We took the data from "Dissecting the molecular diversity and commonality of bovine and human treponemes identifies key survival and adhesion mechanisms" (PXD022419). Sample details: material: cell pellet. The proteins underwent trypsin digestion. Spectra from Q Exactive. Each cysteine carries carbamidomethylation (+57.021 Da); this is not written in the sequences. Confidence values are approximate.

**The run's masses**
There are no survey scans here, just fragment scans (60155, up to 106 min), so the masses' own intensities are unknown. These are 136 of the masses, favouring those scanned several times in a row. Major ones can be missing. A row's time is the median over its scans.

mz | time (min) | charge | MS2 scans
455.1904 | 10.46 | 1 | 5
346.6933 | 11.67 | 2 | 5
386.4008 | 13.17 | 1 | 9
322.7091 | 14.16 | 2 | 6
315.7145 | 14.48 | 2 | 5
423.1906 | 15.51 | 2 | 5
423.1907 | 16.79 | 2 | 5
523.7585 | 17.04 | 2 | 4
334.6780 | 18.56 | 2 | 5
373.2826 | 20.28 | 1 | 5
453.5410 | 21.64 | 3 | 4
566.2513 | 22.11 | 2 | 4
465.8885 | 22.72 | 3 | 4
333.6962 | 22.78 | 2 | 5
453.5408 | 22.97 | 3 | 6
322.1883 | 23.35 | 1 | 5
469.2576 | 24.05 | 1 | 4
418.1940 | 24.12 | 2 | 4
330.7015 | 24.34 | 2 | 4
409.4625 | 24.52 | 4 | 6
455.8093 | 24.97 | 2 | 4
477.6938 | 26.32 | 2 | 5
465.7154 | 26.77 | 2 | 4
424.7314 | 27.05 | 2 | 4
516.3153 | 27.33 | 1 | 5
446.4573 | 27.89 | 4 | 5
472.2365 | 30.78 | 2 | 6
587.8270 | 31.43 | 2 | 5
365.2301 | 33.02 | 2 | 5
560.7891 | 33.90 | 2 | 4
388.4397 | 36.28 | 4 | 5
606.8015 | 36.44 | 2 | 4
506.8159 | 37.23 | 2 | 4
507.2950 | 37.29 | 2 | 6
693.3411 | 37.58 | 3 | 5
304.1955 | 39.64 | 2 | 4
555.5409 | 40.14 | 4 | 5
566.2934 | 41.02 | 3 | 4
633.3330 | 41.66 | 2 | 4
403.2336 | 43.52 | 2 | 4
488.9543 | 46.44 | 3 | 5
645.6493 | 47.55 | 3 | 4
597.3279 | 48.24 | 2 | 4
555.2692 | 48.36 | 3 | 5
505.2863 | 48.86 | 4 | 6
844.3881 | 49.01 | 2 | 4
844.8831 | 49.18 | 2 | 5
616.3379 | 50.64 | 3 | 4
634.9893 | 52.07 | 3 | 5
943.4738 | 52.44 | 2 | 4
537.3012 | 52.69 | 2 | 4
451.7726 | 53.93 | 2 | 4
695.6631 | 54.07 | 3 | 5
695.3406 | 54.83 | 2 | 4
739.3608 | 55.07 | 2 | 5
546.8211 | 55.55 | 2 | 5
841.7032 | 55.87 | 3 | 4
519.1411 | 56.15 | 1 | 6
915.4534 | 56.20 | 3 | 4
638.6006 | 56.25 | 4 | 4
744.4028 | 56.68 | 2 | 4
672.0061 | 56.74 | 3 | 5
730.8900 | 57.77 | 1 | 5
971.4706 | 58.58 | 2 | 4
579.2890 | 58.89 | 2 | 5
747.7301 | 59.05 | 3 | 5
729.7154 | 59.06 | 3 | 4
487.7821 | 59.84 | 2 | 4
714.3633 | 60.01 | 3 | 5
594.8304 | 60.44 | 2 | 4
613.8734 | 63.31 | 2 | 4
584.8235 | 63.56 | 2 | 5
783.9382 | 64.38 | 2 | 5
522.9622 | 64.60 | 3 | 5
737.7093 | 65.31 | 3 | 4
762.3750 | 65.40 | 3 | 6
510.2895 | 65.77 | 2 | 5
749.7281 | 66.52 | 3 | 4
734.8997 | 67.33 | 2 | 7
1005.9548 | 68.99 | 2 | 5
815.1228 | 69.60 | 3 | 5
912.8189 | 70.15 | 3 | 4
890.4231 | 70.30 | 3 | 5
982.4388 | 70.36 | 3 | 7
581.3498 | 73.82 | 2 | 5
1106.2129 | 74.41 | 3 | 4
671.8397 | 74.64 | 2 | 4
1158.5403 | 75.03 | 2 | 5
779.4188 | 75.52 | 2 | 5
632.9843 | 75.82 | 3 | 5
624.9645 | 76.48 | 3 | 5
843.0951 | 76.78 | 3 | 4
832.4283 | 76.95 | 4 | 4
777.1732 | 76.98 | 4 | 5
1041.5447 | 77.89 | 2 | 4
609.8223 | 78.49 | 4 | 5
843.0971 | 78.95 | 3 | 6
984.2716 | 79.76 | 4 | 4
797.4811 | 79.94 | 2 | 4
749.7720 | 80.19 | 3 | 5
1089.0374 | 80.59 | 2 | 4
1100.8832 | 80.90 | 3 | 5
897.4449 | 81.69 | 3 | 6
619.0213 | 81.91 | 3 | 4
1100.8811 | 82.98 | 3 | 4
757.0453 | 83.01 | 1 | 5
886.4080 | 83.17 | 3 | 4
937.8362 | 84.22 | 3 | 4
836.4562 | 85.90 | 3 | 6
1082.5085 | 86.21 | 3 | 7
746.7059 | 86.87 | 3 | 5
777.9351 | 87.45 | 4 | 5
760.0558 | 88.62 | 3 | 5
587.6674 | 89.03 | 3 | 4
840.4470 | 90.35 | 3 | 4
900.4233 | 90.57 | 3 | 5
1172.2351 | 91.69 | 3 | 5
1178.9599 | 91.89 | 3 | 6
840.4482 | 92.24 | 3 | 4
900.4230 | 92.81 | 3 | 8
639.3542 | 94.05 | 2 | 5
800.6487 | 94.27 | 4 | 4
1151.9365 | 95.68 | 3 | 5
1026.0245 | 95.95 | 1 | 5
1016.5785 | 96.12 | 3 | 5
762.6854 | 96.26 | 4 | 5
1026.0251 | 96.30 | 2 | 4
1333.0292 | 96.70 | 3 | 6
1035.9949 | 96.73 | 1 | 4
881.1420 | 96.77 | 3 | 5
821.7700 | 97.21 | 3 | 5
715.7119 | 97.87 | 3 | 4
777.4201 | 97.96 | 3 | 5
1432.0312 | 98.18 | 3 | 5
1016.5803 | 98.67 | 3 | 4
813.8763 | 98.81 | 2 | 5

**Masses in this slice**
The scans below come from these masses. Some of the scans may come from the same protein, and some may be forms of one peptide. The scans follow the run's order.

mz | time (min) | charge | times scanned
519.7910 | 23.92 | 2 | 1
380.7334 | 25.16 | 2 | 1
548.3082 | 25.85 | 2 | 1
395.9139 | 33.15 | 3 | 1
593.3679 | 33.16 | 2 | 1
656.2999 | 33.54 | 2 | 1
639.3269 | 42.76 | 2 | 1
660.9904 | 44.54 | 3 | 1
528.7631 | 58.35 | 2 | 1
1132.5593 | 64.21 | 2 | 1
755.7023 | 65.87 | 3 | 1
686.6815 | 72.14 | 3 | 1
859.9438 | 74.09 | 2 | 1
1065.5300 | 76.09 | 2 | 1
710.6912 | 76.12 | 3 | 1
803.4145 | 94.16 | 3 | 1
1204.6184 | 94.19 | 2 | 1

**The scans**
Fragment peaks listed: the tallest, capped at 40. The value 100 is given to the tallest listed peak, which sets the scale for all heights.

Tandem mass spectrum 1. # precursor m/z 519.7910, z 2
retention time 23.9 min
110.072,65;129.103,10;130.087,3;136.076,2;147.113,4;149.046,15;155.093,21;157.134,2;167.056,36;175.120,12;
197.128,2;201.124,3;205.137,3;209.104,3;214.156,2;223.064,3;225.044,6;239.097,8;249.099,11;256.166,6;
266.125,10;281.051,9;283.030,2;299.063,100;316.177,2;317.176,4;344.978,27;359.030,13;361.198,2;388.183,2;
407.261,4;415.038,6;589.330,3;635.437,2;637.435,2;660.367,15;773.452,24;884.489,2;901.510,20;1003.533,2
Potential peptides:
- HQIAALTER, probability 99%
What each peak is:
mz,ion
110.072,Imm-H
175.120,y1
249.099,b2-NH3
256.166,internal-IAA
266.125,b2
361.198,b3-H2O
388.183,y3-NH3
589.330,y5
660.367,y6
773.452,y7
884.489,y8-NH3
901.510,y8

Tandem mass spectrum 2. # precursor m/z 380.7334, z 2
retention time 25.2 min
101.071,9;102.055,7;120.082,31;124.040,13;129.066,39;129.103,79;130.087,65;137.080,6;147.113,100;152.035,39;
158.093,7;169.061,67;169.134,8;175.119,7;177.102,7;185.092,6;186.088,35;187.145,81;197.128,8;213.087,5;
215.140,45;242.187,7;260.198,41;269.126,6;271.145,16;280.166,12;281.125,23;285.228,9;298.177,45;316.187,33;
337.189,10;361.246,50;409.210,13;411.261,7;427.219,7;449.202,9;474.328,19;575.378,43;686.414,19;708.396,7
Potential peptides:
- GQTLTIK, probability 99%
What each peak is:
mz,ion
101.071,Imm-Q
129.103,y1-H2O
130.087,y1-NH3
147.113,y1
158.093,a2
169.061,b2-NH3
186.088,b2
187.145,internal-TL-CO
197.128,internal-TL-H2O
215.140,internal-TL
242.187,y2-H2O
260.198,y2
269.126,b3-H2O
298.177,internal-TLT-H2O
316.187,internal-TLT
361.246,y3
474.328,y4
575.378,y5
686.414,y6-NH3

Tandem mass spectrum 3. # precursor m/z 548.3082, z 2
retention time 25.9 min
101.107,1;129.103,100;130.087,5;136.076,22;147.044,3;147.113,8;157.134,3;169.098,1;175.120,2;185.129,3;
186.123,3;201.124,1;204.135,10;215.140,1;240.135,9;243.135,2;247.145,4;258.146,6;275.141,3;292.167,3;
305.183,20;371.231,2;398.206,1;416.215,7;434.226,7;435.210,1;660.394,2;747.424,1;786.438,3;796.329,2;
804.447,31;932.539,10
Potential peptides:
- YKGSLLETGK, probability 99%
What each peak is:
mz,ion
101.107,Imm-K
129.103,y1-H2O
130.087,y1-NH3
136.076,Imm-Y
147.113,y1
186.123,y2-H2O
201.124,internal-SL
204.135,y2
215.140,internal-LE-CO
240.135,internal-GSL-H2O
243.135,internal-LE
258.146,internal-GSL
275.141,b2-NH3
292.167,b2
305.183,y3
371.231,internal-GSLL
416.215,y4-H2O
434.226,y4
660.394,y6
747.424,y7
786.438,y8-H2O
804.447,y8
932.539,y9

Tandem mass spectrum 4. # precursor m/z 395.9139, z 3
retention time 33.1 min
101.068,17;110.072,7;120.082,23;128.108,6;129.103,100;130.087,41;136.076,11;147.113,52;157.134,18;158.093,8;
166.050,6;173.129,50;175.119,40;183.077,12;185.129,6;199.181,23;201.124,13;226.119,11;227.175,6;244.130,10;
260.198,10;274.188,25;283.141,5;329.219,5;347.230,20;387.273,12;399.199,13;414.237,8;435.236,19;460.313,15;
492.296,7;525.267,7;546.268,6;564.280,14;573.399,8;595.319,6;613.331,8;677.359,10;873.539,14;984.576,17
Potential peptides:
- IAQGDKIISIK, probability 99%
What each peak is:
mz,ion
129.103,y1-H2O
130.087,y1-NH3
147.113,y1
157.134,a2
185.129,b2
260.198,y2
329.219,y3-H2O
347.230,y3
414.237,internal-GDKI
460.313,y4
492.296,y9-H2O²⁺
573.399,y5
595.319,b6-H2O
613.331,b6
873.539,y8
984.576,y9-NH3

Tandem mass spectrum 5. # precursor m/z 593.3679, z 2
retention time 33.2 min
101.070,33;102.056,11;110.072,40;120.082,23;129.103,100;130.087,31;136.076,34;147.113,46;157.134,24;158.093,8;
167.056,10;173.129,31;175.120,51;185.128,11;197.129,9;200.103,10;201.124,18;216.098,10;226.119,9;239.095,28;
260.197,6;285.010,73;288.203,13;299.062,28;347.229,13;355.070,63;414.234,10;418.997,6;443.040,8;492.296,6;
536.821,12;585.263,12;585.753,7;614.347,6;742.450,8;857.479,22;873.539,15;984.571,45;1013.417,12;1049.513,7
The same neutral mass as scan 4, at another charge and at about the same time. The peaks in common include that scan's b2, y1, y2, y3 and y8.
Potential peptides:
- IAQGDKIISIK, probability 99%
What each peak is:
mz,ion
101.070,Imm-Q
129.103,y1-H2O
130.087,y1-NH3
147.113,y1
157.134,a2
185.128,b2
260.197,y2
347.229,y3
414.234,internal-GDKI
492.296,y9-H2O²⁺
536.821,y10²⁺
873.539,y8
984.571,y9-NH3

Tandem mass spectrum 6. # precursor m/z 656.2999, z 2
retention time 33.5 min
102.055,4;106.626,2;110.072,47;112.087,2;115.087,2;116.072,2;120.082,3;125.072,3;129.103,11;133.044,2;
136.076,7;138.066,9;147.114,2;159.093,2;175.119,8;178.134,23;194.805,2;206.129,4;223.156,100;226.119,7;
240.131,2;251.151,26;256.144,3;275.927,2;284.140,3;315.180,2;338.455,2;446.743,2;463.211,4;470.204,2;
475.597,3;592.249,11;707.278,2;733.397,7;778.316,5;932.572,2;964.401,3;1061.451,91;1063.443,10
Potential peptides:
- HIPWADECGAR, probability 99%
What each peak is:
mz,ion
102.055,Imm-E
110.072,Imm-H
112.087,Imm-R-NH3
133.044,Imm-C(cam)
159.093,Imm-W
175.119,y1
223.156,a2
251.151,b2
256.144,internal-PW-CO
284.140,internal-PW
463.211,y4
470.204,internal-PWAD
592.249,y5
707.278,y6
778.316,y7
964.401,y8
1061.451,y9

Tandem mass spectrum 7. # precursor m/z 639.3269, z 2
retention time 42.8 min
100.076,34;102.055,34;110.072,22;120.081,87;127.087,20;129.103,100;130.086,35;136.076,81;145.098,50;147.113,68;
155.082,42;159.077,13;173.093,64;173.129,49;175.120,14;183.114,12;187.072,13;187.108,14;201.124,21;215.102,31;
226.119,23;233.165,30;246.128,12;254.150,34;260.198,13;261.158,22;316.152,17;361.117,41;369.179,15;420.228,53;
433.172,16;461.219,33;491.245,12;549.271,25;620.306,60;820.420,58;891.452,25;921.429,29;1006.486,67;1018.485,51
Potential peptides:
- ATVDASIAECIK, probability 99%
What each peak is:
mz,ion
102.055,Imm-E
129.103,y1-H2O
130.086,y1-NH3
145.098,a2
147.113,y1
155.082,b2-H2O
159.077,internal-AS
173.093,b2
173.129,internal-TV-CO
183.114,internal-TV-H2O
187.072,internal-DA
187.108,internal-VD-CO
201.124,internal-TV
215.102,internal-VD
254.150,b3-H2O
260.198,y2
316.152,internal-TVD
361.117,internal-AEC
369.179,b4-H2O
420.228,y3
549.271,y4
620.306,y5
820.420,y7
891.452,y8
1006.486,y9

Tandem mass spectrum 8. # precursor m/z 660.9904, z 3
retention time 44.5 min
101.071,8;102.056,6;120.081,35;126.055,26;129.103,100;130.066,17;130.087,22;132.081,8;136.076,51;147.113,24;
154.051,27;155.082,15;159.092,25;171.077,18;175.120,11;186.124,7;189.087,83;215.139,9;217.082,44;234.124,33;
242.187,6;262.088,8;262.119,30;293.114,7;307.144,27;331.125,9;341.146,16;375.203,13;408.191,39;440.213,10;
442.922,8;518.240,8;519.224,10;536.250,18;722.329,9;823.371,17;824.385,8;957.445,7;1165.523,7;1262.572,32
Potential peptides:
- SENFIKPENVTWQTCK, probability 99%
What each peak is:
mz,ion
101.071,Imm-Q
102.056,Imm-E
120.081,Imm-F
129.103,y1-H2O
130.087,y1-NH3
147.113,y1
159.092,Imm-W
189.087,a2
217.082,b2
234.124,internal-NF-CO
242.187,internal-IK
262.119,internal-NF
307.144,y2
331.125,b3
341.146,internal-PEN
375.203,internal-NFI
408.191,y3
440.213,internal-PENV
518.240,y4-H2O
519.224,y4-NH3
536.250,y4
722.329,y5
823.371,y6
1165.523,y9

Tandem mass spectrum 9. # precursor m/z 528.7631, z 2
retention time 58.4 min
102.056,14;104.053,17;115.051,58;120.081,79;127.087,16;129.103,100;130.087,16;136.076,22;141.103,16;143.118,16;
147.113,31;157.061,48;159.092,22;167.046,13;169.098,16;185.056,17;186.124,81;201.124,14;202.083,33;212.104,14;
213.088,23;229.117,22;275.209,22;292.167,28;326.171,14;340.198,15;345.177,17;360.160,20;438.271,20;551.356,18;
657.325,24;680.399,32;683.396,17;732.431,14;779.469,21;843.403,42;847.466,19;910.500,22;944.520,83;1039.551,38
Potential peptides:
- NVWFESFK, probability 90%
What each peak is:
mz,ion
102.056,Imm-E
120.081,Imm-F
129.103,y1-H2O
130.087,y1-NH3
147.113,y1
159.092,Imm-W
186.124,a2
657.325,y5
843.403,y6
Looks chimeric with: SNPNKLFTAVEMVELYKK (4+, m/z 528.54): b2 202.083, y2 275.209, y3 438.271, y4 551.356, y5 680.399, y6 779.469, y8 1039.551

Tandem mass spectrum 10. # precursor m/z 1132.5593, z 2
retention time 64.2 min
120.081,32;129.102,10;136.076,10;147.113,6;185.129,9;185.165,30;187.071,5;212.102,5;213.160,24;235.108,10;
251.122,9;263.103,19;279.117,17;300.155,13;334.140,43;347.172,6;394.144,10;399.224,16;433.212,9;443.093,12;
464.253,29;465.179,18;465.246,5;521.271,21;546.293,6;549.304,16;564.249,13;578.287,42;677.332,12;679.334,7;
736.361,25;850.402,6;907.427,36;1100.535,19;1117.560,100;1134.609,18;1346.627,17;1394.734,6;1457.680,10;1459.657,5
Potential peptides:
- VIADFMIQGGDPLGNGTGGPGYK, probability 99%
What each peak is:
mz,ion
120.081,Imm-F
129.102,y1-H2O
136.076,Imm-Y
147.113,y1
185.129,internal-IA
185.165,a2
187.071,internal-AD
212.102,internal-GGP
213.160,b2
235.108,internal-DF-CO
251.122,internal-FM-CO
263.103,internal-DF
279.117,internal-FM
300.155,internal-IAD
334.140,internal-ADF
394.144,internal-DFM
399.224,b4
464.253,y4
465.179,internal-ADFM
521.271,y5
546.293,b5
578.287,y6
677.332,b6
679.334,y7
736.361,y8
850.402,y9
907.427,y10
1100.535,y12-NH3
1117.560,y12
1346.627,y15
1457.680,y16-NH3

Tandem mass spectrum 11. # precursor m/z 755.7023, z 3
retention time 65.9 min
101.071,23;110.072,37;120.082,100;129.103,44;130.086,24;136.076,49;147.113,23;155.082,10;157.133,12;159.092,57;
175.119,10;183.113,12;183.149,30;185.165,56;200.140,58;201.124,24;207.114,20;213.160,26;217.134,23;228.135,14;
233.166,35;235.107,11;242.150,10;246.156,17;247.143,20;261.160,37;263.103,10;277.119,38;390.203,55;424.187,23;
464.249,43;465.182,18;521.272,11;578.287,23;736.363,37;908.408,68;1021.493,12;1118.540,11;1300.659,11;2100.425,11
Compared with scan 10, this peptide measures about 0.98 Da heavier. Recurring here: that scan's b2, y1, y4, y5, y6 and y8. Moved by the same mass: scan 10's y10 to 908.408, y12 to 1118.540.
Potential peptides:
- VIADFMIQGGDPLGN(deam)GTGGPGYK, probability 90%
What each peak is:
mz,ion
101.071,Imm-Q
120.082,Imm-F
129.103,y1-H2O
130.086,y1-NH3
136.076,Imm-Y
147.113,y1
155.082,internal-GP
185.165,a2
213.160,b2
235.107,internal-DF-CO
242.150,internal-IQ
263.103,internal-DF
464.249,y4
465.182,internal-ADFM
521.272,y5
578.287,y6
736.363,y8
908.408,y10
1021.493,y11
1118.540,y12

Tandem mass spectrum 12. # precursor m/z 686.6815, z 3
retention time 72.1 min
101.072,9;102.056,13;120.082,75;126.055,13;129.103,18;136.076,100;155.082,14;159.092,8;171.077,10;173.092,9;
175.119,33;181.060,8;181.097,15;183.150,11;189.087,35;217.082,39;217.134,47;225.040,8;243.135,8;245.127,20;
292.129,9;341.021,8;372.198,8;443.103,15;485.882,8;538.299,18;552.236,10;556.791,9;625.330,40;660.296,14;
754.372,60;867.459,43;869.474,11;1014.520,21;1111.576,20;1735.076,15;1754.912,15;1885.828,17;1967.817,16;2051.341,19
Potential peptides:
- SEYQGPLATPFIESLYSR, probability 90%
What each peak is:
mz,ion
101.072,Imm-Q
102.056,Imm-E
120.082,Imm-F
136.076,Imm-Y
155.082,internal-GP
173.092,internal-AT
175.119,y1
189.087,a2
217.082,b2
243.135,internal-IE
245.127,y2-NH3
292.129,internal-YQ
538.299,y4
625.330,y5
754.372,y6
867.459,y7
1014.520,y8
1111.576,y9

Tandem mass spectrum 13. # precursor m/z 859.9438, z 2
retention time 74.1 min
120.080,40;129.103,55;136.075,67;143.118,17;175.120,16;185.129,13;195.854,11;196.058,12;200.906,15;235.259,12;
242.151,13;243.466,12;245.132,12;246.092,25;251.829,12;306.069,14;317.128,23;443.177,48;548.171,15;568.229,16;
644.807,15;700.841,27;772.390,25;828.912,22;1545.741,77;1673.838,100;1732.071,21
Potential peptides: no reliable match

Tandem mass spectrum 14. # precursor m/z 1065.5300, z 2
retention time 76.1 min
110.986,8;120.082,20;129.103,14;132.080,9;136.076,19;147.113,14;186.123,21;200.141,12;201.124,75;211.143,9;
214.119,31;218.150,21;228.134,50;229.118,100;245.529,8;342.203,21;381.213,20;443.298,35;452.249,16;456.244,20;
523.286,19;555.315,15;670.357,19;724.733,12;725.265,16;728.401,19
Potential peptides:
- DLLNVANTDASQAFFAAYAK, probability 99%
What each peak is:
mz,ion
120.082,Imm-F
129.103,y1-H2O
136.076,Imm-Y
147.113,y1
186.123,internal-NV-CO
200.141,y2-H2O
201.124,a2
214.119,internal-NV
218.150,y2
228.134,internal-LN
229.118,b2
342.203,b3
381.213,y3
452.249,y4
456.244,b4
523.286,y5
555.315,b5
670.357,y6

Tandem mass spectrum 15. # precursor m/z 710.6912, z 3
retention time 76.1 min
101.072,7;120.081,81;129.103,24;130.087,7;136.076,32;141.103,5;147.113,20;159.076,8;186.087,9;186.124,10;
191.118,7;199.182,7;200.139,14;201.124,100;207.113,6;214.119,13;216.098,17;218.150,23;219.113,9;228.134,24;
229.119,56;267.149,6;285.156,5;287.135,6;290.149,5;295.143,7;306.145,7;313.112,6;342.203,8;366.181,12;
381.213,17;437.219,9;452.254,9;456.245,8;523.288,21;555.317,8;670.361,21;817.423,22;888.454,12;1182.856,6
The same neutral mass as scan 14, in a different charge state and at about the same time. Recurring here: scan 14's b4, b5, y1, y2, y3, y4, y5 and y6.
Potential peptides:
- DLLNVANTDASQAFFAAYAK, probability 99%
What each peak is:
mz,ion
101.072,Imm-Q
120.081,Imm-F
129.103,y1-H2O
130.087,y1-NH3
136.076,Imm-Y
147.113,y1
159.076,internal-AS
186.087,internal-AN
186.124,internal-NV-CO
191.118,internal-AF-CO
200.139,y2-H2O
201.124,a2
214.119,internal-NV
216.098,internal-NT
218.150,y2
219.113,internal-AF
228.134,internal-LN
229.119,b2
267.149,internal-FF-CO
285.156,internal-NVA
287.135,internal-ANT
290.149,internal-FAA
295.143,internal-FF
306.145,internal-AAY
342.203,b3
366.181,internal-AFF
381.213,y3
437.219,internal-AFFA
452.254,y4
456.245,b4
523.288,y5
555.317,b5
670.361,y6
817.423,y7
888.454,y8

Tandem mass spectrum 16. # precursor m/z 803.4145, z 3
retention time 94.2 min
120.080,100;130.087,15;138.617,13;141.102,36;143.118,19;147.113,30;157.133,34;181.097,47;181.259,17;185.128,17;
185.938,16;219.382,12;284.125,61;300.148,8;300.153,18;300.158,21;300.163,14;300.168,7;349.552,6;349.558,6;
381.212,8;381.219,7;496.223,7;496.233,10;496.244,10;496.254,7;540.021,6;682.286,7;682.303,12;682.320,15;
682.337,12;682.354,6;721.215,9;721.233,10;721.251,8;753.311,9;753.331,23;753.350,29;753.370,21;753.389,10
Potential peptides:
- ALDLTGLPTLPADMFVAWDSFK, probability 90%
What each peak is:
mz,ion
120.080,Imm-F
130.087,y1-NH3
147.113,y1
157.133,a2
185.128,b2
284.125,internal-PAD
300.153,b3
381.212,y3
496.244,y4
682.320,y5
753.350,y6

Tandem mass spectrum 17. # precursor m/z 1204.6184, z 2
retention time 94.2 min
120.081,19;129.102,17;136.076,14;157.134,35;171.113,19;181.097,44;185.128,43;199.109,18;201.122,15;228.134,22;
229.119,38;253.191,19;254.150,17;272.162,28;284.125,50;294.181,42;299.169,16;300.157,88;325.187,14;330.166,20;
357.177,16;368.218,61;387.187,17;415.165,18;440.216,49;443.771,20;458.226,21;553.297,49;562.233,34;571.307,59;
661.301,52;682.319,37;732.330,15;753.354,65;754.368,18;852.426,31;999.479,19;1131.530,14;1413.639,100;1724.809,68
Same neutral mass as scan 16, in a different charge state and at about the same time. The peaks in common include scan 16's b2, b3, y5 and y6.
Potential peptides:
- ALDLTGLPTLPADMFVAWDSFK, probability 90%
What each peak is:
mz,ion
120.081,Imm-F
129.102,y1-H2O
157.134,a2
171.113,internal-GL
181.097,internal-PT-H2O
185.128,b2
199.109,internal-PT
201.122,internal-LD-CO
229.119,internal-LD
272.162,a3
284.125,internal-PAD
294.181,y2
300.157,b3
330.166,internal-DLT
387.187,internal-DLTG
415.165,internal-PADM
553.297,b6-H2O
562.233,internal-PADMF
571.307,b6
661.301,internal-PADMFV
682.319,y5
753.354,y6
852.426,y7
999.479,y8
1413.639,y12
1724.809,y15

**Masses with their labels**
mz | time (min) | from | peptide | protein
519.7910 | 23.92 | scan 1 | HQIAALTER | PD-(D/E)XK nuclease family protein (A0AAE6IRX3)
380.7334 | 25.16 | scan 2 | GQTLTIK | peptidylprolyl isomerase (A0A0B7GSI1)
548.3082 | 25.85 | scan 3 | YKGSLLETGK | peptidylprolyl isomerase (A0A0B7GSI1)
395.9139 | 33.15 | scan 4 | IAQGDKIISIK | peptidylprolyl isomerase (A0A0B7GSI1)
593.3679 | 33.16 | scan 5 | IAQGDKIISIK | peptidylprolyl isomerase (A0A0B7GSI1)
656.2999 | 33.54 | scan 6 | HIPWADECGAR | PD-(D/E)XK nuclease family protein (A0AAE6IRX3)
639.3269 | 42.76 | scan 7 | ATVDASIAECIK | PD-(D/E)XK nuclease family protein (A0AAE6IRX3)
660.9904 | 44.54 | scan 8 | SENFIKPENVTWQTCK | PD-(D/E)XK nuclease family protein (A0AAE6IRX3)
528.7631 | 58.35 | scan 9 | NVWFESFK | PD-(D/E)XK nuclease family protein (A0AAE6IRX3)
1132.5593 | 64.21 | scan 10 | VIADFMIQGGDPLGNGTGGPGYK | peptidylprolyl isomerase (A0A0B7GSI1)
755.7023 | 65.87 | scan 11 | VIADFMIQGGDPLGN(deam)GTGGPGYK | peptidylprolyl isomerase (A0A0B7GSI1)
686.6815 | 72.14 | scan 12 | SEYQGPLATPFIESLYSR | PD-(D/E)XK nuclease family protein (A0AAE6IRX3)
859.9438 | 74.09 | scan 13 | unknown | -
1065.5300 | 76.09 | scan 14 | DLLNVANTDASQAFFAAYAK | PD-(D/E)XK nuclease family protein (A0AAE6IRX3)
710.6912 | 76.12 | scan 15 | DLLNVANTDASQAFFAAYAK | PD-(D/E)XK nuclease family protein (A0AAE6IRX3)
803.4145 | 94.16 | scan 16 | ALDLTGLPTLPADMFVAWDSFK | PD-(D/E)XK nuclease family protein (A0AAE6IRX3)
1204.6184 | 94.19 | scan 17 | ALDLTGLPTLPADMFVAWDSFK | PD-(D/E)XK nuclease family protein (A0AAE6IRX3)

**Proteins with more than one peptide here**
- Scans 1, 6, 7, 8, 9, 12, 14, 15, 16 and 17: 8 peptides of PD-(D/E)XK nuclease family protein (FUT82_04025, A0AAE6IRX3, Treponema phagedenis). These scans cover residues 8-19, 44-65, 321-331, 354-361, 514-533, 616-624, 721-738 and 891-906 of its 923 residues.
- Scans 2, 3, 4, 5, 10 and 11: 4 peptides of peptidylprolyl isomerase (FUT82_07790, A0A0B7GSI1, Treponema phagedenis). These scans cover residues 103-125, 186-196 and 270-286 of its 358 residues.